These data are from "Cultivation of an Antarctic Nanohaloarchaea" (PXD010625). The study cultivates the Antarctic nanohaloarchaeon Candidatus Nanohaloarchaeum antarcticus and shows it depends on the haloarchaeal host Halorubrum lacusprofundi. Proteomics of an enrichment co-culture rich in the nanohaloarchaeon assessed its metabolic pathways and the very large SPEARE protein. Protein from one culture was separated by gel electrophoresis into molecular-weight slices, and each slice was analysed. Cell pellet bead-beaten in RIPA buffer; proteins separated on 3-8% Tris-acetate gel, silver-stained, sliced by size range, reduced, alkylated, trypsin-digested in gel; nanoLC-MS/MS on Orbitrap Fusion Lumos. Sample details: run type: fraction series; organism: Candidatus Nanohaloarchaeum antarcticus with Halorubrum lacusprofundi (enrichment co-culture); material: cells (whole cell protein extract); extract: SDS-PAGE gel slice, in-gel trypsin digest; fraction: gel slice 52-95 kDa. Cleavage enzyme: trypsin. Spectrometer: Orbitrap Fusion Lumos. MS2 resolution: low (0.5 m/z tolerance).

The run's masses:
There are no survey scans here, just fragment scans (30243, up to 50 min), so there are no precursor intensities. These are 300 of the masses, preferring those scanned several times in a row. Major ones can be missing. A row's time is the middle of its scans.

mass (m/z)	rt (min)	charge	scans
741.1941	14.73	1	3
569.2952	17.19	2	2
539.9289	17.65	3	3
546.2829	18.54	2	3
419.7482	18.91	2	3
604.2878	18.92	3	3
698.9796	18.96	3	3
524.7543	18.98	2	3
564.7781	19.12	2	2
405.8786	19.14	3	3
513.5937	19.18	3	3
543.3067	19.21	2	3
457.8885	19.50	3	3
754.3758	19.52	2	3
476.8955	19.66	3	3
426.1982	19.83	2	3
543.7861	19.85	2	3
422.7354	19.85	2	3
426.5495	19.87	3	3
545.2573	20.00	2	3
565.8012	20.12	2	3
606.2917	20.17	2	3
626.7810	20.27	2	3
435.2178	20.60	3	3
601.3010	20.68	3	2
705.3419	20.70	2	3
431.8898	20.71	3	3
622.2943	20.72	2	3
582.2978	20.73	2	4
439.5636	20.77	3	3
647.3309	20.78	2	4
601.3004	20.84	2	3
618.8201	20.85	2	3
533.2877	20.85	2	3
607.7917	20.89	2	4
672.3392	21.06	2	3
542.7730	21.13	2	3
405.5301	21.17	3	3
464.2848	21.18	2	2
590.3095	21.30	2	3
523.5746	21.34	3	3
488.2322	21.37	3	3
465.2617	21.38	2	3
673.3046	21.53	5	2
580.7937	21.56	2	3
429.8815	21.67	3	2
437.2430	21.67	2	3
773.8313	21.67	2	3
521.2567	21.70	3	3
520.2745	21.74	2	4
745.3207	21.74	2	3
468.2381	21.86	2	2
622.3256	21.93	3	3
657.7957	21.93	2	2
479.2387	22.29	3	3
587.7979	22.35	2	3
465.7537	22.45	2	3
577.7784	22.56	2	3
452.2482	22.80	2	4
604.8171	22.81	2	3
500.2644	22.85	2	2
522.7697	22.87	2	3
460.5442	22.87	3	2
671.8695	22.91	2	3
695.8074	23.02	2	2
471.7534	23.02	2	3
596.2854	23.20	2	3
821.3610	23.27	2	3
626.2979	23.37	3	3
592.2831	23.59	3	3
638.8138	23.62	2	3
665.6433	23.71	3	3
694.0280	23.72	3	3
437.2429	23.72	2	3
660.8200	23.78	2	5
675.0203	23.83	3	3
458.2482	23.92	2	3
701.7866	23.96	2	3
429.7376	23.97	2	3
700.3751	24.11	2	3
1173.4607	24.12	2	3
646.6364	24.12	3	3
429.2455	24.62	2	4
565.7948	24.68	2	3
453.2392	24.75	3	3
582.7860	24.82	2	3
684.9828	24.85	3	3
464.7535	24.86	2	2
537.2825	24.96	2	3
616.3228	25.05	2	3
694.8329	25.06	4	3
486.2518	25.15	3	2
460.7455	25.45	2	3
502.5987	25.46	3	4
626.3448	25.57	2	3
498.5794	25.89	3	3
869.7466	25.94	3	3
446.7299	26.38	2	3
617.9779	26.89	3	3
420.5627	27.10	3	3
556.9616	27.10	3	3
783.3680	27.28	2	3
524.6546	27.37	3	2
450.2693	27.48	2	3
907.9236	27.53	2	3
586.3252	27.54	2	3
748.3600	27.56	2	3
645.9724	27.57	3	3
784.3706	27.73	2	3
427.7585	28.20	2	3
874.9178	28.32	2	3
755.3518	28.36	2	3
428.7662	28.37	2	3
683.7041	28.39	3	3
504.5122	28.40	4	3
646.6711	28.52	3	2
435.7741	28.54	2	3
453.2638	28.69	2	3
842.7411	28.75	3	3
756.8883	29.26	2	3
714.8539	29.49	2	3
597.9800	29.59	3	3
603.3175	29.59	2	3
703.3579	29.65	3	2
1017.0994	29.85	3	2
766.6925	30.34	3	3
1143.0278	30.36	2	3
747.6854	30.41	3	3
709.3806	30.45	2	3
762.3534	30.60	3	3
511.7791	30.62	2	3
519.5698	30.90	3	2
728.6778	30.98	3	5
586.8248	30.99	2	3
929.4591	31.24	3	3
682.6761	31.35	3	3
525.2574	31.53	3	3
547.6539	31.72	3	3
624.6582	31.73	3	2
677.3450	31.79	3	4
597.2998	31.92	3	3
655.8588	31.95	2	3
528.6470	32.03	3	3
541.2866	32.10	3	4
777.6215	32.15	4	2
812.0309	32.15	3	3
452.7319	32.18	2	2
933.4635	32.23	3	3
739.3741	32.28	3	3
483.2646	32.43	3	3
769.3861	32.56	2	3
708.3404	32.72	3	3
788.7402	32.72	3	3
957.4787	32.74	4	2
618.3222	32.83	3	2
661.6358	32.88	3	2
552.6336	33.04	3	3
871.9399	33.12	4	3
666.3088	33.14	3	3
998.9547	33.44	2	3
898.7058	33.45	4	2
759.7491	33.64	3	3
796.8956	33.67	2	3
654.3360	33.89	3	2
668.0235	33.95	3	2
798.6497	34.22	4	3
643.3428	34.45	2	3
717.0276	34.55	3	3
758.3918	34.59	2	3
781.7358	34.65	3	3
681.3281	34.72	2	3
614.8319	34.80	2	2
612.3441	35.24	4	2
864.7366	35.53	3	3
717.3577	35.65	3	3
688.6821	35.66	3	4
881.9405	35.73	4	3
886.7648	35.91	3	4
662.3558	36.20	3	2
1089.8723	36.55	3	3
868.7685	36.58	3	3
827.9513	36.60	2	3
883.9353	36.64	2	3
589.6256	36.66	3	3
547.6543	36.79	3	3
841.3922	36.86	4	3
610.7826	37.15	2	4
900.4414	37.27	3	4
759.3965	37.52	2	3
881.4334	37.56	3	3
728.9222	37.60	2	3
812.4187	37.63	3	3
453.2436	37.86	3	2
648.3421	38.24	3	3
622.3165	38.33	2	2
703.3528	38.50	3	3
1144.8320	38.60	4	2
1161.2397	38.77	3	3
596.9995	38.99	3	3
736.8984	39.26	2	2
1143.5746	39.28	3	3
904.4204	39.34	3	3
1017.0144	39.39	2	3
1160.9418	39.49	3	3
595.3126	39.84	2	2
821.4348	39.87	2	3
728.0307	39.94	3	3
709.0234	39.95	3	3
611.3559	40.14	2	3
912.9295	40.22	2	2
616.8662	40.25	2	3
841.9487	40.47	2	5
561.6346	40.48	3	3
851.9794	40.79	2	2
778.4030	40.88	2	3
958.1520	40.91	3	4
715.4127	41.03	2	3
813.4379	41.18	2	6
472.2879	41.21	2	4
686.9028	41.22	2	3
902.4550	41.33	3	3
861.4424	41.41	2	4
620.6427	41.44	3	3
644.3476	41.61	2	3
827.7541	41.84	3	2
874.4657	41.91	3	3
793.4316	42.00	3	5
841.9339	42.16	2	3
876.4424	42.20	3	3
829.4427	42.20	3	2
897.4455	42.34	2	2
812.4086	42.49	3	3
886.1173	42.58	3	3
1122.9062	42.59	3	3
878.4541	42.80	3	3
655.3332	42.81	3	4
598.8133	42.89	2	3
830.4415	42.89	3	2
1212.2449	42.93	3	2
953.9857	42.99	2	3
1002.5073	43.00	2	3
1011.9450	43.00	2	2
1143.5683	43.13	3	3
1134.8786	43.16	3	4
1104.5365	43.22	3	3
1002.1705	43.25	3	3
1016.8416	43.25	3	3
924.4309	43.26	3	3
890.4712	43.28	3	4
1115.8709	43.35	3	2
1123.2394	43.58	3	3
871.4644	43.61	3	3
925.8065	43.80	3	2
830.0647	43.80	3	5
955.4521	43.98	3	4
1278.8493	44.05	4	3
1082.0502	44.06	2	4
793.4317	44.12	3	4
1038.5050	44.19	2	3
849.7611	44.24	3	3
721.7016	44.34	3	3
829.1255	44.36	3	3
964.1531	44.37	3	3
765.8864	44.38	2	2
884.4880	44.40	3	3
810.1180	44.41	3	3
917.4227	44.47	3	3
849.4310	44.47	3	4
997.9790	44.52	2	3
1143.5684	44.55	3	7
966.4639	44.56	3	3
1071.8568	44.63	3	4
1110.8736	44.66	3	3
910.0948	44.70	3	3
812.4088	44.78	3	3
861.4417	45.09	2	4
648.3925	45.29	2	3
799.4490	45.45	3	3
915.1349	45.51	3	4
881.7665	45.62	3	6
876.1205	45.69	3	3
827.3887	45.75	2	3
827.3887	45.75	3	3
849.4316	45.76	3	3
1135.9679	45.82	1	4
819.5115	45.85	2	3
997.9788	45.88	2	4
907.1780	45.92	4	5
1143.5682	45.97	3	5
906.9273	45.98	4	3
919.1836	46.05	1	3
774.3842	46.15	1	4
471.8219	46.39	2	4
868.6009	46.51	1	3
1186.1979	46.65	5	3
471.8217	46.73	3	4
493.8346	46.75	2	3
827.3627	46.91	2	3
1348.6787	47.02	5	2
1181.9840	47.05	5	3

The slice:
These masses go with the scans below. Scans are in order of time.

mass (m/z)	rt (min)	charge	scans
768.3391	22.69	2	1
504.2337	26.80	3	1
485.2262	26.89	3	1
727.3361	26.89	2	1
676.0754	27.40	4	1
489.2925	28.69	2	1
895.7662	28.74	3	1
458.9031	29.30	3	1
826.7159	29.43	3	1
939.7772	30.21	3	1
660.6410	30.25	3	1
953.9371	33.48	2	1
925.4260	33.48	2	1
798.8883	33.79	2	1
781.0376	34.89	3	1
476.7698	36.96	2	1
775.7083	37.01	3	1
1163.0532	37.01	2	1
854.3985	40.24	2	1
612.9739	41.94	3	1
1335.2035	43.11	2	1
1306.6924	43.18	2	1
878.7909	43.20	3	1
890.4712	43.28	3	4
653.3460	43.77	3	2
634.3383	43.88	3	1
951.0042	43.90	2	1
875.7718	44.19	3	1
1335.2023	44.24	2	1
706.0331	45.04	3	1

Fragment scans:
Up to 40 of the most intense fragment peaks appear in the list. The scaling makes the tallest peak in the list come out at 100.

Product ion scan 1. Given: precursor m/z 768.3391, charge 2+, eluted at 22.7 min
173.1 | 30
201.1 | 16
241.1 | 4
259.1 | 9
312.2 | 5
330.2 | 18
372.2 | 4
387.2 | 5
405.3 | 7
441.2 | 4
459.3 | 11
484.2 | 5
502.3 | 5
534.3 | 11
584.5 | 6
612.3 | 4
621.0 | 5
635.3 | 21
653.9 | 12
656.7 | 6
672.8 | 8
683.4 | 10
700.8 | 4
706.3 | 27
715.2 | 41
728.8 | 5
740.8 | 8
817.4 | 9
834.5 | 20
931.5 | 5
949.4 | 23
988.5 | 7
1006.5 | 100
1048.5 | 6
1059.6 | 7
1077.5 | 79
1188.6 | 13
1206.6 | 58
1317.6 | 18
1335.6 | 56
Annotation: 405.3 (y3 +EEK); 534.3 (y4 +E); 635.3 (y5 +T); 706.3 (y6 +A); 834.5 (y7 +Q); 949.4 (y8 +D); 1006.5 (y9 +G); 1077.5 (y10 +A); 1206.6 (y11 +E); 1335.6 (y12 +E); 201.1 (b2 +SL); 330.2 (b3 +E); 459.3 (b4 +E); 259.1 (y2-NH3); 387.2 (y3-H2O); 817.4 (y7-NH3); 931.5 (y8-H2O); 988.5 (y9-H2O); 1059.6 (y10-H2O); 1188.6 (y11-H2O); 1317.6 (y12-H2O); 312.2 (b3-H2O); 441.2 (b4-H2O); 173.1 (a2); 502.3 (a5)
Leading candidate: SLEEAGDQATEEEK - 99%

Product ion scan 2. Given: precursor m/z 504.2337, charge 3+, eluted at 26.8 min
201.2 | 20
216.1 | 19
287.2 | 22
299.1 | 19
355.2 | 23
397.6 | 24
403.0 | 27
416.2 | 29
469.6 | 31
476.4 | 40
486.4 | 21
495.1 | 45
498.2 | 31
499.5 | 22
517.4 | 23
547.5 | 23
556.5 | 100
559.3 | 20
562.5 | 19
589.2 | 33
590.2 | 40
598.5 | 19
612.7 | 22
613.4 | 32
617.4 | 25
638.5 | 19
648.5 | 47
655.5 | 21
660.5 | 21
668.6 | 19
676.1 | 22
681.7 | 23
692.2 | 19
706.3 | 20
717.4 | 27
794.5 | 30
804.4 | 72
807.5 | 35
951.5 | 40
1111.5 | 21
Annotation: 589.2 (y4); 717.4 (y6 +GA); 804.4 (y7 +S); 403.0 (y7^2+); 951.5 (y8 +F); 476.4 (y8^2+); 1111.5 (y9 +C[+57.0215]); 556.5 (y9^2+); 612.7 (y10^2+ +I); 648.5 (y11^2+ +A); 216.1 (b2 +TN); 287.2 (b3 +A); 794.5 (b7); 547.5 (y9-H2O^2+); 660.5 (y5 or b12-NH3^2+); 498.2 (prec-H2O^3+)
Leading candidate: TNAIC[+57.0215]FSGAYH[+57.0215]GR - 70%

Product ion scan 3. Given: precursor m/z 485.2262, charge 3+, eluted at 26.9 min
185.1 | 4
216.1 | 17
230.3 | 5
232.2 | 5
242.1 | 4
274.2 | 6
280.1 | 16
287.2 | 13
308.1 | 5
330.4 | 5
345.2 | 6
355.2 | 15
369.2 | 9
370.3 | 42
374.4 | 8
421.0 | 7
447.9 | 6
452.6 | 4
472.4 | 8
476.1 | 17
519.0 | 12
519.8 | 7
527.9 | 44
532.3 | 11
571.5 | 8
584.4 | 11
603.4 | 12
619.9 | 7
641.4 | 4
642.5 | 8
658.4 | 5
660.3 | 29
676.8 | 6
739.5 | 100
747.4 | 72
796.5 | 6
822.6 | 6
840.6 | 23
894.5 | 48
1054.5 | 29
Annotation: 232.2 (y2 +GR); 369.2 (y3 +H); 185.1 (y3^2+); 532.3 (y4 +Y); 603.4 (y5 +A); 660.3 (y6 +G); 747.4 (y7 +S); 374.4 (y7^2+); 894.5 (y8 +F); 447.9 (y8^2+); 1054.5 (y9 +C[+57.0215]); 527.9 (y9^2+); 584.4 (y10^2+ +I); 619.9 (y11^2+ +A); 676.8 (y12^2+ +N); 216.1 (b2 +TN); 287.2 (b3 +A); 345.2 (b6-H2O^2+)
Leading candidate: TNAIC[+57.0215]FSGAYHGR - 99%

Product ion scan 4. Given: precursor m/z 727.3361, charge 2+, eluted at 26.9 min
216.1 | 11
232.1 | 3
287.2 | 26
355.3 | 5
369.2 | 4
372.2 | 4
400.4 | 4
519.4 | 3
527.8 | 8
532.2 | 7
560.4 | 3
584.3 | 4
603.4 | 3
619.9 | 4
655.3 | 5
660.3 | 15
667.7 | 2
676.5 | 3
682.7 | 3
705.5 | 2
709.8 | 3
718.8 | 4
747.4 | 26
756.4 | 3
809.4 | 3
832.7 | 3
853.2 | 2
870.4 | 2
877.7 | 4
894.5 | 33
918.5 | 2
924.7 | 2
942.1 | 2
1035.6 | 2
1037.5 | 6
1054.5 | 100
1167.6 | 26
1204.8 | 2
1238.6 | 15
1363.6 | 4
The same neutral mass as scan 3, at another charge and at about the same time. Recurring here: that scan's y5, y6, y7, y8, y9, y9^2+, y10^2+ and y11^2+.
Annotation: 232.1 (y2 +GR); 369.2 (y3 +H); 603.4 (y5 +AY); 660.3 (y6 +G); 747.4 (y7 +S); 894.5 (y8 +F); 1054.5 (y9 +C[+57.0215]); 527.8 (y9^2+); 1167.6 (y10 +I); 584.3 (y10^2+); 1238.6 (y11 +A); 619.9 (y11^2+); 216.1 (b2 +TN); 287.2 (b3 +A); 400.4 (b4 +I); 560.4 (b5 +C[+57.0215]); 1037.5 (y9-NH3); 372.2 (a4)
Leading candidate: TNAIC[+57.0215]FSGAYHGR - 99%

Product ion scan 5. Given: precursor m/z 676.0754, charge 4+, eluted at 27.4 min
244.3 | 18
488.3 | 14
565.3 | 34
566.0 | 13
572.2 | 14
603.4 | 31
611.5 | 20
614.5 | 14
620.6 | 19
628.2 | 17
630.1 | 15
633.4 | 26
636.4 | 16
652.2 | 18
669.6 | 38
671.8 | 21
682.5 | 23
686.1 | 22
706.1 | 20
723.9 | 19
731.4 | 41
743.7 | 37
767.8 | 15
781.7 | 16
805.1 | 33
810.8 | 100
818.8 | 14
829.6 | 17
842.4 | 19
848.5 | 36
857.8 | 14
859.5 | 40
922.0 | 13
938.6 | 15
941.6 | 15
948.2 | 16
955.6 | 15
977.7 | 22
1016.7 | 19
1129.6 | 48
Annotation: 611.5 (y5); 682.5 (y6 +A); 829.6 (y7 +M[+15.9949]); 669.6 (y12^2+); 941.6 (y16^2+); 628.2 (y16^3+); 731.4 (b12^2+); 955.6 (a8); 671.8 (prec-H2O^4+)
Leading candidate: ETQLNYAYRPQPPADQM[+15.9949]AIDHAR - 99%

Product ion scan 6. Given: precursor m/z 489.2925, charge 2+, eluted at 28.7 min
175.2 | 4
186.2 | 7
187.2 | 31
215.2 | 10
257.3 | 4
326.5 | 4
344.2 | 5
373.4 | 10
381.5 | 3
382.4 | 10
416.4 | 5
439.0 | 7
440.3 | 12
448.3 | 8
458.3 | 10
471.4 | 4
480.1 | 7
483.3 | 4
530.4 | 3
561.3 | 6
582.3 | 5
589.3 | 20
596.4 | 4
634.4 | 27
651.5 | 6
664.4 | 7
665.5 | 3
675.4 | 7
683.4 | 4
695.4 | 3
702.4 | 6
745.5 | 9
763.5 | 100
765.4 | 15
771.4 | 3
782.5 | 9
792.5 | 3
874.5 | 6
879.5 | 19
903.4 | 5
Annotation: 175.2 (y1 +R); 416.4 (y3 +LK); 634.4 (y5 +FA); 763.5 (y6 +E); 382.4 (y6^2+); 215.2 (b2 +TI); 344.2 (b3 +E); 675.4 (b6 +FAL); 745.5 (y6-H2O); 373.4 (y6-H2O^2+); 187.2 (a2)
Leading candidate: TIEFALKR - 90%

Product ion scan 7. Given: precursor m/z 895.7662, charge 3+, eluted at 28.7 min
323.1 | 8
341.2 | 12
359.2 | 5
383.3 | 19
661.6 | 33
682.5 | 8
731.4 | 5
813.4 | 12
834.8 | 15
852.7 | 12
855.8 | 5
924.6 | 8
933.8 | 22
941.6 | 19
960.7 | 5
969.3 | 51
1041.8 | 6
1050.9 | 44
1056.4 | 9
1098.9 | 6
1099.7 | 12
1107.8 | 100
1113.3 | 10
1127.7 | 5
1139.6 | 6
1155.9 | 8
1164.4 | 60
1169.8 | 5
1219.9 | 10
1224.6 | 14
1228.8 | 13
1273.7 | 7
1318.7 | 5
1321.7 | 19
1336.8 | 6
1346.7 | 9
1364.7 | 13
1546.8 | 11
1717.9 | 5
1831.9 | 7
Compared with scan 5, this peptide measures about 16.00 Da lighter. The peaks in common include scan 5's y6. Shifted by that mass, divided by the ion's charge: scan 5's y7 to 813.4, y12^2+ to 661.6, y16^2+ to 933.8.
Annotation: 383.3 (y3 +HAR); 682.5 (y6 +AID); 813.4 (y7 +M); 941.6 (y8 +Q); 1056.4 (y9 +D); 1127.7 (y10 +A); 1224.6 (y11 +P); 1321.7 (y12 +P); 661.6 (y12^2+); 1546.8 (y14 +PQ); 933.8 (y16^2+ +YR); 969.3 (y17^2+ +A); 1050.9 (y18^2+ +Y); 1107.8 (y19^2+ +N); 1164.4 (y20^2+ +L); 359.2 (b3 +ETQ); 1139.6 (b9); 1364.7 (b11 +PQ); 1041.8 (y18-H2O^2+); 1155.9 (y20-NH3^2+); 341.2 (b3-H2O); 1346.7 (b11-H2O); 1336.8 (a11)
Leading candidate: ETQLNYAYRPQPPADQMAIDHAR - 99%

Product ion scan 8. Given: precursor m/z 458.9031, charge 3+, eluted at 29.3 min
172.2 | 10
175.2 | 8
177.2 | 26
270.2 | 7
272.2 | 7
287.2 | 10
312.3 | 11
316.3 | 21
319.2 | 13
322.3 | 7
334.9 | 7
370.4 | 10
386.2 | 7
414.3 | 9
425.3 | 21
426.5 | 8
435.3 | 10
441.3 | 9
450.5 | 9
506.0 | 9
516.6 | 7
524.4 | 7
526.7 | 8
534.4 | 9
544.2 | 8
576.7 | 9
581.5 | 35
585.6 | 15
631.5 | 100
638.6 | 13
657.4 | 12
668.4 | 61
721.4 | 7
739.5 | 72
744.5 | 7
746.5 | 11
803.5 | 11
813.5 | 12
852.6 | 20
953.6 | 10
Annotation: 175.2 (y1 +R); 312.3 (y2 +H); 425.3 (y3 +I); 524.4 (y4 +V); 581.5 (y5 +G); 668.4 (y6 +S); 334.9 (y6^2+); 739.5 (y7 +A); 370.4 (y7^2+); 852.6 (y8 +I); 953.6 (y9 +T); 506.0 (y10^2+ +G); 721.4 (y7-H2O); 177.2 (a2)
Leading candidate: GFC[+57.0215]GTIASGVIHR - 99%

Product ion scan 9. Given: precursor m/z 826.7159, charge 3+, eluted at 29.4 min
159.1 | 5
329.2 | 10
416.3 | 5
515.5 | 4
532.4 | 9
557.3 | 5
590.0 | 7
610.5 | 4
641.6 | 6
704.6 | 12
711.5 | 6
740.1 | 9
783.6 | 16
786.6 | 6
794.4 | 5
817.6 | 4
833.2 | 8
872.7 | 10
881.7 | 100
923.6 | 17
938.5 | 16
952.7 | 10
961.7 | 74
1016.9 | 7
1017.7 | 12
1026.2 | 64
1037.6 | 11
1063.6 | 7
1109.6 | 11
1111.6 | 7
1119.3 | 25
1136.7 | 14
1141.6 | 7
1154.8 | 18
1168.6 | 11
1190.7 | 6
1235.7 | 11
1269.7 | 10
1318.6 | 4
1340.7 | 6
Annotation: 1063.6 (y10); 532.4 (y10^2+); 590.0 (y11^2+ +D); 704.6 (y14^2+ +GGD); 740.1 (y15^2+ +A); 783.6 (y16^2+ +S); 833.2 (y17^2+ +V); 881.7 (y18^2+ +P); 961.7 (y19^2+ +C[+57.0215]); 1026.2 (y20^2+ +E); 1119.3 (y21^2+ +W); 1154.8 (y22^2+ +A); 557.3 (b5); 872.7 (y18-H2O^2+); 952.7 (y19-H2O^2+); 1016.9 (y20-H2O^2+); 159.1 (imm(W))
Leading candidate: VAAWEC[+57.0215]PVSAGGDDSRDSAASTLR - 90%

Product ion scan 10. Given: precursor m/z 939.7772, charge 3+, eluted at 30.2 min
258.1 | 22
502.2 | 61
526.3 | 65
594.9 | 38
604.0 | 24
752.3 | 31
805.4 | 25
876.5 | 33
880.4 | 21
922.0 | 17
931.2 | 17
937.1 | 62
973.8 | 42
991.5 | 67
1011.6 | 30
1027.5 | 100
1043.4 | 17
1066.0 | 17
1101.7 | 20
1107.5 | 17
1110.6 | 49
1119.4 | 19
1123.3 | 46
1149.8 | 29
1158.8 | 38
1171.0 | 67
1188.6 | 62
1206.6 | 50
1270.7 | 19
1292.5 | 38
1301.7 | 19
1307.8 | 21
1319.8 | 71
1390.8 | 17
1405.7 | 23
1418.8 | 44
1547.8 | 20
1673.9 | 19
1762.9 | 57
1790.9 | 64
Annotation: 502.2 (y4); 1027.5 (y9); 1270.7 (y12 +GSV); 805.4 (b6); 876.5 (b7 +A); 991.5 (b8 +D); 1206.6 (b10 +QS); 604.0 (b10^2+); 1319.8 (b11 +L); 1418.8 (b12 +V); 1547.8 (b13 +E); 1790.9 (b16 +GSV); 1123.3 (b20^2+); 1158.8 (b21^2+ +A); 1101.7 (b9-H2O); 1188.6 (b10-H2O); 1301.7 (b11-H2O); 1673.9 (b15-H2O); 1149.8 (b21-H2O^2+); 258.1 (b4^2+ or y2-H2O)
Leading candidate: DLREQYADQSLVEGSVPKNDAPEQE - 99%

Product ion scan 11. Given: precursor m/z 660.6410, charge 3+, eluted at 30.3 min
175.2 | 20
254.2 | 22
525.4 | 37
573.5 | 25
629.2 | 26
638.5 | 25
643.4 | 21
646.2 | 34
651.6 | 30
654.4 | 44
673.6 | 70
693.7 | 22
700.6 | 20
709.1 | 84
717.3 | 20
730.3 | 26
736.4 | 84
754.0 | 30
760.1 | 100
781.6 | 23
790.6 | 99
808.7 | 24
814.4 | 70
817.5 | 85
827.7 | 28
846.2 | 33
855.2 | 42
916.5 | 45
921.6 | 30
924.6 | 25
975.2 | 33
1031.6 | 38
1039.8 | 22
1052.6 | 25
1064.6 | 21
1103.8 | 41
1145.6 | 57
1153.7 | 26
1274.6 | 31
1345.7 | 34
Annotation: 175.2 (y1 +R); 525.4 (y4 +HVN); 654.4 (y5 +E); 817.5 (y6 +Y); 916.5 (y7 +V); 1031.6 (y8 +D); 1145.6 (y9 +N); 1274.6 (y10 +E); 1345.7 (y11 +A); 673.6 (y11^2+); 709.1 (y12^2+ +A); 790.6 (y13^2+ +Y); 855.2 (y14^2+ +E); 1064.6 (b10); 781.6 (y13-H2O^2+); 254.2 (b3-H2O); 573.5 (y9^2+ or b11-H2O^2+); 846.2 (b15^2+ or y14-H2O^2+)
Leading candidate: ASLEYAAENDVYEHVNR - 99%

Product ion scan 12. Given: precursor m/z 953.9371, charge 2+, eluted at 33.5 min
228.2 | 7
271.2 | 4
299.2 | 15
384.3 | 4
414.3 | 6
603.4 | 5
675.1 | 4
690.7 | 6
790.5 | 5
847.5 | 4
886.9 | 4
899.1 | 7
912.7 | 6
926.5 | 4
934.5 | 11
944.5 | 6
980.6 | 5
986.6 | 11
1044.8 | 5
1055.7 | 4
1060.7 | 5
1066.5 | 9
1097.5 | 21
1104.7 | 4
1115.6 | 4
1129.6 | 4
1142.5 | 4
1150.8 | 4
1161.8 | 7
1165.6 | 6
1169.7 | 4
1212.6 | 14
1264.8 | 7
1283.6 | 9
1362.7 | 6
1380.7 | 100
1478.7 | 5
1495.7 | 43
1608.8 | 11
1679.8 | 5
Annotation: 603.4 (y4); 847.5 (y6 +ED); 934.5 (y7 +S); 1097.5 (y8 +Y); 1212.6 (y9 +D); 1283.6 (y10 +A); 1380.7 (y11 +P); 1495.7 (y12 +D); 1608.8 (y13 +I); 1679.8 (y14 +A); 228.2 (b3 +GGI); 299.2 (b4 +A); 1060.7 (b11); 1362.7 (y11-H2O); 1478.7 (y12-NH3); 271.2 (a4); 384.3 (a5)
Leading candidate: GGIAIDPADYSEDE[+57.0215]LER - 35% or GGIAIDPADYSEDELE[+57.0215]R - 30%

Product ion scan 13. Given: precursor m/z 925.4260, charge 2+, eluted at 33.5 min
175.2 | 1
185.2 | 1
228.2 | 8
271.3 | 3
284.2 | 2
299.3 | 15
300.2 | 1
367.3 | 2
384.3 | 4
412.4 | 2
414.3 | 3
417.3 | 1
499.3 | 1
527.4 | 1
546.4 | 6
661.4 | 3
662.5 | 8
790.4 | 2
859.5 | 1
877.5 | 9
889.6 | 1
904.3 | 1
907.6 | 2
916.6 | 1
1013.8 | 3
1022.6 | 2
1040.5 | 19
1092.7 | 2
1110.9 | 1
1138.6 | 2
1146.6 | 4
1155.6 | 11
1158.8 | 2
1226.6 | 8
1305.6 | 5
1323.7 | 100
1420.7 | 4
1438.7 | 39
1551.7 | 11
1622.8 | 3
Annotation: 175.2 (y1 +R); 417.3 (y3 +LE); 546.4 (y4 +E); 661.4 (y5 +D); 790.4 (y6 +E); 877.5 (y7 +S); 1040.5 (y8 +Y); 1155.6 (y9 +D); 1226.6 (y10 +A); 1323.7 (y11 +P); 662.5 (y11^2+); 1438.7 (y12 +D); 1551.7 (y13 +I); 1622.8 (y14 +A); 228.2 (b3 +GGI); 299.3 (b4 +A); 412.4 (b5 +I); 527.4 (b6 +D); 859.5 (y7-H2O); 1022.6 (y8-H2O); 1138.6 (y9-NH3); 1305.6 (y11-H2O); 1420.7 (y12-H2O); 271.3 (a4); 384.3 (a5); 499.3 (a6)
Leading candidate: GGIAIDPADYSEDELER - 99%

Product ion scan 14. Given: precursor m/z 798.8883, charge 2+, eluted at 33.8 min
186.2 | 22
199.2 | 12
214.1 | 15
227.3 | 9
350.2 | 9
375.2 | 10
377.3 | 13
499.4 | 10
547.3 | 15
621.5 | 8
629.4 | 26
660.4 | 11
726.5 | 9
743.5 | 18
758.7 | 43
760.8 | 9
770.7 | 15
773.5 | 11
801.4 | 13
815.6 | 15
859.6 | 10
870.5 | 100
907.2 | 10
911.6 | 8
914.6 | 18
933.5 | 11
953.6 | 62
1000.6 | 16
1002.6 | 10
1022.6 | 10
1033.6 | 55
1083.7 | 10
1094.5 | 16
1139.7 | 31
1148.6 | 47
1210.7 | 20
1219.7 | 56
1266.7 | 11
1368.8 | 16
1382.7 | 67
Annotation: 375.2 (y3 +AER); 547.3 (y5 +GD); 660.4 (y6 +I); 773.5 (y7 +L); 870.5 (y8 +P); 1033.6 (y9 +Y); 1148.6 (y10 +D); 1219.7 (y11 +A); 1382.7 (y12 +Y); 214.1 (b2 +NV); 377.3 (b3 +Y); 726.5 (b6 +ADY); 186.2 (a2)
Leading candidate: NVYADYPLIGDAER isolated at M+1 - 99%

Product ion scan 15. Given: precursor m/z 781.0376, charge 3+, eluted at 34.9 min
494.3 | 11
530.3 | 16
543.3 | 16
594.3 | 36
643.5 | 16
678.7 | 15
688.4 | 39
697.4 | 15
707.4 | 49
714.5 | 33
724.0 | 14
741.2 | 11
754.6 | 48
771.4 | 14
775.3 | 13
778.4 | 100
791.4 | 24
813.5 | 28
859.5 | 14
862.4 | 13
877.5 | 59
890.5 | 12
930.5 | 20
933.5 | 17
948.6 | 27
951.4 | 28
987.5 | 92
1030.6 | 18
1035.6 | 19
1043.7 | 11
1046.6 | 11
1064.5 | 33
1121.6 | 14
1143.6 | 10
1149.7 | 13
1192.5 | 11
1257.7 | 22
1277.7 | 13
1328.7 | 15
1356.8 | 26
Annotation: 594.3 (y6); 707.4 (y7 +I); 778.4 (y8 +A); 877.5 (y9 +V); 948.6 (y10 +A); 1035.6 (y11 +S); 1149.7 (y12 +N); 1277.7 (y14 +GA); 951.4 (b10); 1064.5 (b11 +I); 1121.6 (b12 +G); 1192.5 (b13 +A); 697.4 (b15^2+ +NS); 859.5 (y9-H2O); 930.5 (y10-H2O); 862.4 (b9-H2O); 688.4 (b15-H2O^2+); 724.0 (b16-H2O^2+)
Leading candidate: AADGTDDFSAIGANSAVAISM[+15.9949]AAAK - 90%

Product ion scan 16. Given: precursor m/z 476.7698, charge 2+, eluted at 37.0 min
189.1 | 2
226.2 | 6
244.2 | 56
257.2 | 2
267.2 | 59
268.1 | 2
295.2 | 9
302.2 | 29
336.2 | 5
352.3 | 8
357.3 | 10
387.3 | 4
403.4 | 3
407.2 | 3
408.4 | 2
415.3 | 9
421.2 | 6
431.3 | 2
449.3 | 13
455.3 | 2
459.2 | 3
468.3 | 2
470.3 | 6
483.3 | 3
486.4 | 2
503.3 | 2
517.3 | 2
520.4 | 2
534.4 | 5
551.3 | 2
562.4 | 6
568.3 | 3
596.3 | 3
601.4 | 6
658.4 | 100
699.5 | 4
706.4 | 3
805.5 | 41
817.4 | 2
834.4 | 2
Annotation: 244.2 (y2 +PK); 357.3 (y3 +I); 470.3 (y4 +I); 601.4 (y5 +M); 658.4 (y6 +G); 805.5 (y7 +F); 403.4 (y7^2+); 295.2 (b2 +FF); 352.3 (b3 +G); 483.3 (b4 +M); 596.3 (b5 +I); 226.2 (y2-H2O); 267.2 (a2); 568.3 (a5)
Leading candidate: FFGMIIPK - 99%

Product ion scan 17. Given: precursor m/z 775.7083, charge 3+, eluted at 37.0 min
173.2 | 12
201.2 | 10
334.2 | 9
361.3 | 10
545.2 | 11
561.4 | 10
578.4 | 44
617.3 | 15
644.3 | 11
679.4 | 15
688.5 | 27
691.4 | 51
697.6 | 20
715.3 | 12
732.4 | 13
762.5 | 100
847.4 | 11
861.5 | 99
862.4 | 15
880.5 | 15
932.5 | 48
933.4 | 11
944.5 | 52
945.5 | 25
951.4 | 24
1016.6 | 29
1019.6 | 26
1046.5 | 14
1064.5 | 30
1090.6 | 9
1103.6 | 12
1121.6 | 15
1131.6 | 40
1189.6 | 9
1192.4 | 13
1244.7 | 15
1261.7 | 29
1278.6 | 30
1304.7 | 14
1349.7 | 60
Relative to scan 15, this peptide measures about 15.99 Da lighter. Shared peaks include scan 15's b10, b11, b12 and b15^2+. Moved by the same mass: scan 15's y6 to 578.4, y7 to 691.4, y8 to 762.5, y9 to 861.5, y10 to 932.5.
Annotation: 578.4 (y6); 691.4 (y7 +I); 762.5 (y8 +A); 861.5 (y9 +V); 932.5 (y10 +A); 1019.6 (y11 +S); 1261.7 (y14 +GAN); 880.5 (b9); 951.4 (b10 +A); 1064.5 (b11 +I); 1121.6 (b12 +G); 697.6 (b15^2+ +ANS); 201.2 (y2-NH3); 1244.7 (y14-NH3); 1046.5 (b11-H2O); 1103.6 (b12-H2O); 561.4 (b12^2+ or y6-NH3)
Leading candidate: AADGTDDFSAIGANSAVAISMAAAK - 90%

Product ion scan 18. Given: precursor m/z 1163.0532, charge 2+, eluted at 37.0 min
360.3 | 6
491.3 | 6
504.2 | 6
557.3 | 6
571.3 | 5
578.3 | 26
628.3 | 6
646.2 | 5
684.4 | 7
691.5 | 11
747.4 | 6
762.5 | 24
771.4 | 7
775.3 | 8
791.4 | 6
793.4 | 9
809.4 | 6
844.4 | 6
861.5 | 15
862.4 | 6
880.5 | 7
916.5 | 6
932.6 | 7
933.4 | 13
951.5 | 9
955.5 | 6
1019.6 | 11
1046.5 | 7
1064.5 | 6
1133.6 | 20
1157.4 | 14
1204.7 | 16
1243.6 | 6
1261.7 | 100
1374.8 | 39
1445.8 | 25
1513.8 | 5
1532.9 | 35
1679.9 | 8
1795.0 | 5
The same neutral mass as scan 17, at another charge and at about the same time. Shared peaks include scan 17's b11, y6, y7, y8, y9, y10, y11 and y14.
Annotation: 360.3 (y4); 491.3 (y5 +M); 578.3 (y6 +S); 691.5 (y7 +I); 762.5 (y8 +A); 861.5 (y9 +V); 932.6 (y10 +A); 1019.6 (y11 +S); 1133.6 (y12 +N); 1204.7 (y13 +A); 1261.7 (y14 +G); 1374.8 (y15 +I); 1445.8 (y16 +A); 1532.9 (y17 +S); 1679.9 (y18 +F); 1795.0 (y19 +D); 955.5 (y20^2+ +D); 646.2 (b7); 793.4 (b8 +F); 880.5 (b9 +S); 951.5 (b10 +A); 1064.5 (b11 +I); 844.4 (y9-NH3); 1243.6 (y14-H2O); 628.3 (b7-H2O); 775.3 (b8-H2O); 933.4 (b10-H2O); 1046.5 (b11-H2O)
Leading candidate: AADGTDDFSAIGANSAVAISMAAAK - 99%

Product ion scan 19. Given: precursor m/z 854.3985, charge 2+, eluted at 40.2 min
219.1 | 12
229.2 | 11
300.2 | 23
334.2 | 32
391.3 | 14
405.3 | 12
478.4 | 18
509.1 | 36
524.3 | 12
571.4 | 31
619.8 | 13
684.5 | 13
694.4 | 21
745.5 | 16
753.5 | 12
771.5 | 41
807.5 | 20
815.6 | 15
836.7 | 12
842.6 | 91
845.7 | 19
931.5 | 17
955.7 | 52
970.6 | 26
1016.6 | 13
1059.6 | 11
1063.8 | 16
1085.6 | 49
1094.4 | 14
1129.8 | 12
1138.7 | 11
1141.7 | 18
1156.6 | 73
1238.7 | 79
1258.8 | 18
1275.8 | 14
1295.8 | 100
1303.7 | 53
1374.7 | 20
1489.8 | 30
Annotation: 391.3 (y3 +PFK); 478.4 (y4 +S); 694.4 (y6 +TD); 807.5 (y7 +L); 970.6 (y8 +Y); 1085.6 (y9 +D); 1156.6 (y10 +A); 1303.7 (y11 +F); 1374.7 (y12 +A); 1489.8 (y13 +D); 745.5 (y13^2+); 219.1 (b2 +FA); 334.2 (b3 +D); 405.3 (b4 +A); 1138.7 (y10-H2O); 524.3 (a5); 845.7 (prec-H2O^2+)
Leading candidate: FADAFADYLTDSPFK - 99%

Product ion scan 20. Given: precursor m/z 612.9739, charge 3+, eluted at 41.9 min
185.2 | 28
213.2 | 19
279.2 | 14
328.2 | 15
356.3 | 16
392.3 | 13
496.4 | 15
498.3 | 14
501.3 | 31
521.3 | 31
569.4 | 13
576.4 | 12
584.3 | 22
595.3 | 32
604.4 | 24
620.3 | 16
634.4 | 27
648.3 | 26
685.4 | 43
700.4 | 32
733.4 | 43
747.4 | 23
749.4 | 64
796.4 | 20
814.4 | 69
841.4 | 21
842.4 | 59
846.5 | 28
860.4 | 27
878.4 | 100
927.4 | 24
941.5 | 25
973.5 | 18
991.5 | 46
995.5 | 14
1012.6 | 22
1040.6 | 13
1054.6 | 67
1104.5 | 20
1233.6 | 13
Annotation: 501.3 (y3 +YYR); 648.3 (y4 +M[+15.9949]); 749.4 (y5 +T); 878.4 (y6 +E); 991.5 (y7 +L); 496.4 (y7^2+); 1104.5 (y8 +L); 1233.6 (y9 +E); 213.2 (b2 +IV); 328.2 (b3 +D); 604.4 (b5 +YL); 733.4 (b6 +E); 846.5 (b7 +L); 595.3 (b10^2+ +LET); 860.4 (y6-H2O); 973.5 (y7-H2O); 185.2 (a2)
Leading candidate: IVDYLELLETM[+15.9949]YYR - 99%

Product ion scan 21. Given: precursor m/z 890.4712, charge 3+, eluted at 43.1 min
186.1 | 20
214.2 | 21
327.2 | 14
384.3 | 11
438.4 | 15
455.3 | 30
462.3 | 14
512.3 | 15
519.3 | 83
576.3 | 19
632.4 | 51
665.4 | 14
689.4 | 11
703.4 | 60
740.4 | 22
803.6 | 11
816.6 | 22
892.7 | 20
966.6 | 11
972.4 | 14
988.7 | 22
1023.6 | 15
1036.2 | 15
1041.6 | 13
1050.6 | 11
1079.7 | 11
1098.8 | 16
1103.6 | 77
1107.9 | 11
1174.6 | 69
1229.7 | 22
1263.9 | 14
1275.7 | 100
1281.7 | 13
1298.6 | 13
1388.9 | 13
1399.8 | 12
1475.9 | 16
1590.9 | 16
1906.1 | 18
Annotation: 462.3 (y4); 519.3 (y5 +G); 632.4 (y6 +I); 703.4 (y7 +A); 816.6 (y8 +L); 988.7 (y9 +D[+57.0215]); 1103.6 (y10 +D); 1174.6 (y11 +A); 1275.7 (y12 +T); 1388.9 (y13 +L); 1475.9 (y14 +S); 1590.9 (y15 +D); 1906.1 (y18 +SDL); 1107.9 (y21^2+ +PIV); 214.2 (b2 +NV); 327.2 (b3 +L); 384.3 (b4 +G); 455.3 (b5 +A); 665.4 (b7 +PI); 966.6 (b10 +VSD); 1079.7 (b11 +L); 1281.7 (b13 +DS); 1050.6 (y20-H2O^2+); 438.4 (b5-NH3); 186.1 (a2)
Leading candidate: NVLGAPIVSDLDSLTADD[+57.0215]LAIGTVSR - 70% or NVLGAPIVSDLDSLTAD[+57.0215]DLAIGTVSR - 5%

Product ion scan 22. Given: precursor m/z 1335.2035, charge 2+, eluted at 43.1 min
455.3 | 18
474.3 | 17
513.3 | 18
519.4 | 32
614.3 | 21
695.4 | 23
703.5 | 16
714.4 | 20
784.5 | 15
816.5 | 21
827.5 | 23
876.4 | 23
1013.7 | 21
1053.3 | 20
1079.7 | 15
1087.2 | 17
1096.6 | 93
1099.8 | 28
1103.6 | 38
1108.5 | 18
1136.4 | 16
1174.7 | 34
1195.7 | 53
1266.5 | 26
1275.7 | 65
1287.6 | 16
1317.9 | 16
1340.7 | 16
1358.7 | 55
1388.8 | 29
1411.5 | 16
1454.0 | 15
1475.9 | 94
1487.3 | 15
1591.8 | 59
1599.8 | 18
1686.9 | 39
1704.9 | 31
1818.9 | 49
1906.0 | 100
Annotation: 519.4 (y5); 703.5 (y7 +AI); 816.5 (y8 +L); 1103.6 (y10 +D[+57.0215]D); 1174.7 (y11 +A); 1275.7 (y12 +T); 1388.8 (y13 +L); 1475.9 (y14 +S); 1818.9 (y17 +DLD); 1906.0 (y18 +S); 1108.5 (y21^2+ +PIV); 455.3 (b5); 1079.7 (b11); 1686.9 (y16-NH3)
Leading candidate: NVLGAPIVSDLDSLTAD[+57.0215]DLAIGTVSR - 20% or NVLGAPIVSDLDSLTADD[+57.0215]LAIGTVSR - 20%

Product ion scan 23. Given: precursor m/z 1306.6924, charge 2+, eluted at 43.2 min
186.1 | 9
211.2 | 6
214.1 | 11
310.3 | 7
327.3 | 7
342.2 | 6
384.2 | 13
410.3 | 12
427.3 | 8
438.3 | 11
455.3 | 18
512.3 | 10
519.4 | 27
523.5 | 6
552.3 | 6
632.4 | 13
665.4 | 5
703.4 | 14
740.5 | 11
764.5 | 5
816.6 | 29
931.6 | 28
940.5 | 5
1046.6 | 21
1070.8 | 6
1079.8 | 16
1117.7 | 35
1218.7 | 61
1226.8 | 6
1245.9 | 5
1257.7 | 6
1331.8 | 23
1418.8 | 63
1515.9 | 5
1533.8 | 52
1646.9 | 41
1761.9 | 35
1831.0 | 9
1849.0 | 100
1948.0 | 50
Annotation: 519.4 (y5); 632.4 (y6 +I); 703.4 (y7 +A); 816.6 (y8 +L); 931.6 (y9 +D); 1046.6 (y10 +D); 1117.7 (y11 +A); 1218.7 (y12 +T); 1331.8 (y13 +L); 1418.8 (y14 +S); 1533.8 (y15 +D); 1646.9 (y16 +L); 1761.9 (y17 +D); 1849.0 (y18 +S); 1948.0 (y19 +V); 214.1 (b2 +NV); 327.3 (b3 +L); 384.2 (b4 +G); 455.3 (b5 +A); 552.3 (b6 +P); 665.4 (b7 +I); 764.5 (b8 +V); 1515.9 (y15-H2O); 1831.0 (y18-H2O); 1070.8 (y21-H2O^2+); 310.3 (b3-NH3); 438.3 (b5-NH3); 186.1 (a2); 427.3 (a5); 1079.8 (y21^2+ or b11)
Leading candidate: NVLGAPIVSDLDSLTADDLAIGTVSR - 99%

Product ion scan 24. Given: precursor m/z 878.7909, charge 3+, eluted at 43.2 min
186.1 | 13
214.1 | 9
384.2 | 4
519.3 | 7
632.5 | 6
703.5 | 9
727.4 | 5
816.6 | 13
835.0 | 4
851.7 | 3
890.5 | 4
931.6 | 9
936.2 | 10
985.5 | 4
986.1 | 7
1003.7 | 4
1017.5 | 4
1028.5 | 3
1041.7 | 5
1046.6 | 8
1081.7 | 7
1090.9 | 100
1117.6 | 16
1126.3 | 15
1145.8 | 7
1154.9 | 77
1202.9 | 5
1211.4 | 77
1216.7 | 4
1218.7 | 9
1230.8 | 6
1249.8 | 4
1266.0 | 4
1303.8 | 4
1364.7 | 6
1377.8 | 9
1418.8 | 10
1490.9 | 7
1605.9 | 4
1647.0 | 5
Relative to scan 23, this peptide measures about 21.98 Da heavier. The peaks in common include scan 23's y7, y8, y9, y10, y11, y12, y14 and y16.
Annotation: 519.3 (y5); 632.5 (y6 +I); 703.5 (y7 +A); 816.6 (y8 +L); 931.6 (y9 +D); 1046.6 (y10 +D); 1117.6 (y11 +A); 1218.7 (y12 +T); 1418.8 (y14 +SL); 1647.0 (y16 +LD); 936.2 (y18^2+ +SD[+21.9819]); 985.5 (y19^2+ +V); 1090.9 (y21^2+ +PI); 1126.3 (y22^2+ +A); 1154.9 (y23^2+ +G); 1211.4 (y24^2+ +L); 214.1 (b2 +NV); 384.2 (b4 +LG); 851.7 (b9); 1216.7 (b12 +D[+21.9819]LD); 1303.8 (b13 +S); 1230.8 (b25^2+); 1028.5 (y10-H2O); 1081.7 (y21-H2O^2+); 1145.8 (y23-H2O^2+); 186.1 (a2)
Leading candidate: NVLGAPIVSDLDSLTADDLAIGTVSR with a sodium ion in place of a proton (+21.982 Da) (unlocalised) - 90%

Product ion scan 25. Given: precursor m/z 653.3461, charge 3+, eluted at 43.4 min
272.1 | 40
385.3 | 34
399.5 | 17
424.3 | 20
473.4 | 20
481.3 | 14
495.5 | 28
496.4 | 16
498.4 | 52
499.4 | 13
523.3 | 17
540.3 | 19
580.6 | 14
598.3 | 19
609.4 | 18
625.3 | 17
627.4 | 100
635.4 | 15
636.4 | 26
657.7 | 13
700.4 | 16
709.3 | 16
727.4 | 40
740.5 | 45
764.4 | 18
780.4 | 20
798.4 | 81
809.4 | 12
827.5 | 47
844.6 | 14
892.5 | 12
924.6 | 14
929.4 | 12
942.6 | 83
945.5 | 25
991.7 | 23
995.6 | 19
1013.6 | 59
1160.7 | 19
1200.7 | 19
Annotation: 272.1 (y2 +PR); 385.3 (y3 +I); 498.4 (y4 +L); 627.4 (y5 +E); 740.5 (y6 +L); 827.5 (y7 +S); 942.6 (y8 +D); 1013.6 (y9 +A); 1160.7 (y10 +F); 598.3 (b5); 727.4 (b6 +E); 798.4 (b7 +A); 945.5 (b8 +F); 473.4 (b8^2+); 892.5 (b16^2+); 809.4 (y7-H2O); 924.6 (y8-H2O); 995.6 (y9-H2O); 481.3 (b4-H2O); 709.3 (b6-H2O); 780.4 (b7-H2O); 499.4 (y4 iso1)
Leading candidate: [+57.0215]-EQLAVEAFADSLELIPR - 40% or EQLAVE[+57.0215]AFADSLELIPR - 15% or E[+57.0215]QLAVEAFADSLELIPR - 15%

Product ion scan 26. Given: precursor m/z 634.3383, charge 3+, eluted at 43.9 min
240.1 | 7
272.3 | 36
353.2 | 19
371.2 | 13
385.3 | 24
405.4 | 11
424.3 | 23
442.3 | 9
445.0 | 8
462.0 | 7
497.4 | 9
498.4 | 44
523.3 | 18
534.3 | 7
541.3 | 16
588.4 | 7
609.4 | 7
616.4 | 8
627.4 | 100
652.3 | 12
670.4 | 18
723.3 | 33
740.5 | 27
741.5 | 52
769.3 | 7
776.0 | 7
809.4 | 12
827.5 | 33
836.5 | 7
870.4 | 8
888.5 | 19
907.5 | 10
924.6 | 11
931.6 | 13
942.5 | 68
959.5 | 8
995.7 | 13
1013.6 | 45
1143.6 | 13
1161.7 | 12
Annotation: 272.3 (y2 +PR); 385.3 (y3 +I); 498.4 (y4 +L); 627.4 (y5 +E); 740.5 (y6 +L); 827.5 (y7 +S); 942.5 (y8 +D); 1013.6 (y9 +A); 616.4 (y11^2+ +AF); 371.2 (b3 +EQL); 442.3 (b4 +A); 541.3 (b5 +V); 670.4 (b6 +E); 741.5 (b7 +A); 888.5 (b8 +F); 445.0 (b8^2+); 959.5 (b9 +A); 1161.7 (b11 +DS); 609.4 (y5-H2O); 924.6 (y8-H2O); 240.1 (b2-H2O); 353.2 (b3-H2O); 424.3 (b4-H2O); 523.3 (b5-H2O); 652.3 (b6-H2O); 723.3 (b7-H2O); 870.4 (b8-H2O); 1143.6 (b11-H2O or y10-NH3)
Leading candidate: EQLAVEAFADSLELIPR - 99%

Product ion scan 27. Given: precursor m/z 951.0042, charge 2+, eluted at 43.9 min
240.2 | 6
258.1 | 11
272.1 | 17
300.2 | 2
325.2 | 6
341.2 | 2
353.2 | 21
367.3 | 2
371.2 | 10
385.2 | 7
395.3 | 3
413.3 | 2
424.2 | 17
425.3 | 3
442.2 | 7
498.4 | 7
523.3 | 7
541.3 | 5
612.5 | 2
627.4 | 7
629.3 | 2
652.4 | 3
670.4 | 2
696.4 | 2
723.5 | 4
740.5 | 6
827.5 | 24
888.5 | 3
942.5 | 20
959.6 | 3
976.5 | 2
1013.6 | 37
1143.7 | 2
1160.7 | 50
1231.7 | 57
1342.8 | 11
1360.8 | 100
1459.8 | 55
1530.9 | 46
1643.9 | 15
The same neutral mass as scan 26, in a different charge state and at about the same time. Recurring here: scan 26's y2, y3, y4, y5, y6, y7, y8 and y9.
Annotation: 272.1 (y2 +PR); 385.2 (y3 +I); 498.4 (y4 +L); 627.4 (y5 +E); 740.5 (y6 +L); 827.5 (y7 +S); 942.5 (y8 +D); 1013.6 (y9 +A); 1160.7 (y10 +F); 1231.7 (y11 +A); 1360.8 (y12 +E); 1459.8 (y13 +V); 1530.9 (y14 +A); 1643.9 (y15 +L); 258.1 (b2 +EQ); 371.2 (b3 +L); 442.2 (b4 +A); 541.3 (b5 +V); 670.4 (b6 +E); 888.5 (b8 +AF); 959.6 (b9 +A); 367.3 (y3-H2O); 1342.8 (y12-H2O); 240.2 (b2-H2O); 353.2 (b3-H2O); 424.2 (b4-H2O); 523.3 (b5-H2O); 652.4 (b6-H2O)
Leading candidate: EQLAVEAFADSLELIPR - 99%

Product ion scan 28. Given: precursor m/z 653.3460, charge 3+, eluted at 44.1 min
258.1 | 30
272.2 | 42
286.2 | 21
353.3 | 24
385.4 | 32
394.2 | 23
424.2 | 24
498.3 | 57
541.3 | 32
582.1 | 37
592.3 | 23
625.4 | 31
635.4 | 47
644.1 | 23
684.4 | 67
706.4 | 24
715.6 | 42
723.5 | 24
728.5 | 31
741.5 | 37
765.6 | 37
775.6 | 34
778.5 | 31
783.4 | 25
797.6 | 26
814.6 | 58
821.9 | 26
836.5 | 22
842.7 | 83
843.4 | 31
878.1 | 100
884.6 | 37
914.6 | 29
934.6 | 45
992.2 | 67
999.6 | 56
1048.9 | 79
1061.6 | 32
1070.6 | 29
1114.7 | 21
Compared with scan 27, this peptide measures about 57.02 Da heavier. The peaks in common include that scan's b2, b5, y2, y3 and y4. Moved by the same mass: that scan's y5 to 684.4, y6 to 797.6, y7 to 884.6, y8 to 999.6, y9 to 1070.6.
Annotation: 272.2 (y2 +PR); 385.4 (y3 +I); 498.3 (y4 +L); 684.4 (y5 +E[+57.0215]); 797.6 (y6 +L); 884.6 (y7 +S); 999.6 (y8 +D); 1070.6 (y9 +A); 258.1 (b2 +EQ); 541.3 (b5 +LAV); 741.5 (b7 +EA); 353.3 (b3-H2O); 424.2 (b4-H2O); 723.5 (b7-H2O); 778.5 (b14-H2O^2+)
Leading candidate: EQLAVEAFADSLE[+57.0215]LIPR - 90%

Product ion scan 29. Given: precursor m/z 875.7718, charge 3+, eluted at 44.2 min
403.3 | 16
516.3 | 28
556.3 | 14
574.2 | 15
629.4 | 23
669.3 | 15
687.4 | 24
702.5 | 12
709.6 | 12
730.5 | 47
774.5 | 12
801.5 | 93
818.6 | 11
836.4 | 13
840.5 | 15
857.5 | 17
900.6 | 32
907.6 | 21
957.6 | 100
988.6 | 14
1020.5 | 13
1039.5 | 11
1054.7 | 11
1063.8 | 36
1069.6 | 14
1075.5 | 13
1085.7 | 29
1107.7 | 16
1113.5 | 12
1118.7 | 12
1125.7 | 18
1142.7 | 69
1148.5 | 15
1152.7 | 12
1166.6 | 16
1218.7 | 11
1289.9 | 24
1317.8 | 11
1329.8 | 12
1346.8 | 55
Annotation: 403.3 (y3 +ERV); 516.3 (y4 +L); 629.4 (y5 +I); 730.5 (y6 +T); 801.5 (y7 +A); 900.6 (y8 +V); 957.6 (y9 +G); 1085.7 (y10 +Q); 1142.7 (y11 +G); 1289.9 (y12 +F); 1346.8 (y13 +G); 574.2 (b6); 687.4 (b7 +L); 774.5 (b8 +S); 1166.6 (b11 +TMC[+57.0215]); 1125.7 (y11-NH3); 1329.8 (y13-NH3); 556.3 (b6-H2O); 857.5 (b9-H2O); 988.6 (b10-H2O); 1148.5 (b11-H2O)
Leading candidate: TGQDTALSTMC[+57.0215]IGFGQGVATILERV - 99%

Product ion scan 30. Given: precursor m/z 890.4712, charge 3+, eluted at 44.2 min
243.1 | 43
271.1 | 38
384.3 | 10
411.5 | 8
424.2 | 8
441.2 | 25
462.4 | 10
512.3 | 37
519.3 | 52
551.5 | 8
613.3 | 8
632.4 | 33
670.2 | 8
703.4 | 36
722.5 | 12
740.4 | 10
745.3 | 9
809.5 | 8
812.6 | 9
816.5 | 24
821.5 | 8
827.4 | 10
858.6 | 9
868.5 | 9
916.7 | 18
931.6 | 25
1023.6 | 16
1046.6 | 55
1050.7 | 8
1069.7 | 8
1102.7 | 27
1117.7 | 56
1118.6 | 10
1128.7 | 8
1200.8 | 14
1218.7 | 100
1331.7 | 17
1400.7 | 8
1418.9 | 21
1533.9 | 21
Relative to scan 23, the neutral mass is about 57.02 Da heavier. Recurring here: scan 23's y8, y9, y10, y11, y12, y13, y14 and y15. Moved by the same mass: scan 23's b2 to 271.1, b3 to 384.3, b4 to 441.2, b5 to 512.3, b7 to 722.5.
Annotation: 462.4 (y4); 519.3 (y5 +G); 632.4 (y6 +I); 703.4 (y7 +A); 816.5 (y8 +L); 931.6 (y9 +D); 1046.6 (y10 +D); 1117.7 (y11 +A); 1218.7 (y12 +T); 1331.7 (y13 +L); 1418.9 (y14 +S); 1533.9 (y15 +D); 271.1 (b2 +[+57.0215]-NV); 384.3 (b3 +L); 441.2 (b4 +G); 512.3 (b5 +A); 722.5 (b7 +PI); 821.5 (b8 +V); 411.5 (b8^2+); 1023.6 (b10 +SD); 670.2 (b13^2+ +LDS); 812.6 (b16^2+ +LTA); 1400.7 (y14-H2O); 424.2 (b4-NH3); 243.1 (a2); 1118.6 (y11 iso1)
Leading candidate: [+57.0215]-NVLGAPIVSDLDSLTADDLAIGTVSR - 75%

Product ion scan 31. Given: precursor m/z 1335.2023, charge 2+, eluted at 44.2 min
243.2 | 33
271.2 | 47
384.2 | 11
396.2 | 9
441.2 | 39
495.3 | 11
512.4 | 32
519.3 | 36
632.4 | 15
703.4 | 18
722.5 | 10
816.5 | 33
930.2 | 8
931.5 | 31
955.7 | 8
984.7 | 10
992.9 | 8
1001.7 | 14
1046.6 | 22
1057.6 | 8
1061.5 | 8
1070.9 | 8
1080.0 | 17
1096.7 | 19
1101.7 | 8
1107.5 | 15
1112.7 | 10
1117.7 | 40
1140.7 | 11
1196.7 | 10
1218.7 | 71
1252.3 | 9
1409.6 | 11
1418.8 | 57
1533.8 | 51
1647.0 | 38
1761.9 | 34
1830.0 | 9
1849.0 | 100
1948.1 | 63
Annotation: 519.3 (y5); 632.4 (y6 +I); 703.4 (y7 +A); 816.5 (y8 +L); 931.5 (y9 +D); 1046.6 (y10 +D); 1117.7 (y11 +A); 1218.7 (y12 +T); 1418.8 (y14 +SL); 1533.8 (y15 +D); 1647.0 (y16 +L); 1761.9 (y17 +D); 1849.0 (y18 +S); 1948.1 (y19 +V); 1080.0 (y21^2+ +PI); 271.2 (b2 +[+57.0215]-NV); 384.2 (b3 +L); 441.2 (b4 +G); 512.4 (b5 +A); 722.5 (b7 +PI); 495.3 (b5-NH3); 243.2 (a2)
Leading candidate: [+57.0215]-NVLGAPIVSDLDSLTADDLAIGTVSR - 40%

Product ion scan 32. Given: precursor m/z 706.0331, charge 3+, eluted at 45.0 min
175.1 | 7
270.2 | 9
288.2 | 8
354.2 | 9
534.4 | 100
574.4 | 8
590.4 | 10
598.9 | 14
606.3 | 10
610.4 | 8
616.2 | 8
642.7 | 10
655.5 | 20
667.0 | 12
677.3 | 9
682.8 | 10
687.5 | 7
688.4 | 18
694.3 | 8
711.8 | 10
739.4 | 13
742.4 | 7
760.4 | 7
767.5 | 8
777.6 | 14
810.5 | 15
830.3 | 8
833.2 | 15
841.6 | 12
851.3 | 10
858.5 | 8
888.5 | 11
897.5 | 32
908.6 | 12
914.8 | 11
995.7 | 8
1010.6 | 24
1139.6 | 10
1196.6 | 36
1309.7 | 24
Annotation: 739.4 (y6); 810.5 (y7 +A); 897.5 (y8 +S); 1010.6 (y9 +L); 1139.6 (y10 +E); 1196.6 (y11 +G); 598.9 (y11^2+); 1309.7 (y12 +L); 655.5 (y12^2+); 711.8 (y13^2+ +I); 777.6 (y14^2+ +M); 841.6 (y15^2+ +Q); 694.3 (b6); 270.2 (b3-H2O or y2-H2O); 677.3 (b6-NH3 or y18^3+); 914.8 (b17^2+ or y16^2+)
Leading candidate: SSLFQMILGELSAEQGHIR - 99%

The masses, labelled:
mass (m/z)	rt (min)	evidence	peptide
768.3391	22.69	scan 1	SLEEAGDQATEEEK
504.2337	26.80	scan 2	TNAIC[+57.0215]FSGAYH[+57.0215]GR (uncertain)
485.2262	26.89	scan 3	TNAIC[+57.0215]FSGAYHGR
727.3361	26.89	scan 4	TNAIC[+57.0215]FSGAYHGR
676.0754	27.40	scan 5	ETQLNYAYRPQPPADQM[+15.9949]AIDHAR
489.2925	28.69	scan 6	TIEFALKR
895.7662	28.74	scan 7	ETQLNYAYRPQPPADQMAIDHAR
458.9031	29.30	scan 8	GFC[+57.0215]GTIASGVIHR
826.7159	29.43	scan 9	VAAWEC[+57.0215]PVSAGGDDSRDSAASTLR
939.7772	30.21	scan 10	DLREQYADQSLVEGSVPKNDAPEQE
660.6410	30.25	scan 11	ASLEYAAENDVYEHVNR
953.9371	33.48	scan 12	GGIAIDPADYSEDE[+57.0215]LER (only a guess)
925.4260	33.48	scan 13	GGIAIDPADYSEDELER
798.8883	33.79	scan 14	NVYADYPLIGDAER isolated at M+1
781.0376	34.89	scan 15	AADGTDDFSAIGANSAVAISM[+15.9949]AAAK
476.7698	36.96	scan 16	FFGMIIPK
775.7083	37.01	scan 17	AADGTDDFSAIGANSAVAISMAAAK
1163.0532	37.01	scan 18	AADGTDDFSAIGANSAVAISMAAAK
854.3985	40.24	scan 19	FADAFADYLTDSPFK
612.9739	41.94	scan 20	IVDYLELLETM[+15.9949]YYR
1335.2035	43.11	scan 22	NVLGAPIVSDLDSLTAD[+57.0215]DLAIGTVSR (only a guess)
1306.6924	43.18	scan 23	NVLGAPIVSDLDSLTADDLAIGTVSR
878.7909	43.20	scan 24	NVLGAPIVSDLDSLTADDLAIGTVSR plus a sodium ion in place of a proton (+21.982 Da), site not determined
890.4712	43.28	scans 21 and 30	[+57.0215]-NVLGAPIVSDLDSLTADDLAIGTVSR (uncertain)
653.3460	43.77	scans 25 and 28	EQLAVEAFADSLE[+57.0215]LIPR
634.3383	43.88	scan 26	EQLAVEAFADSLELIPR
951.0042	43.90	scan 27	EQLAVEAFADSLELIPR
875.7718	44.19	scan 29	TGQDTALSTMC[+57.0215]IGFGQGVATILERV
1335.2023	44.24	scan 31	[+57.0215]-NVLGAPIVSDLDSLTADDLAIGTVSR (only a guess)
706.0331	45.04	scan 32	SSLFQMILGELSAEQGHIR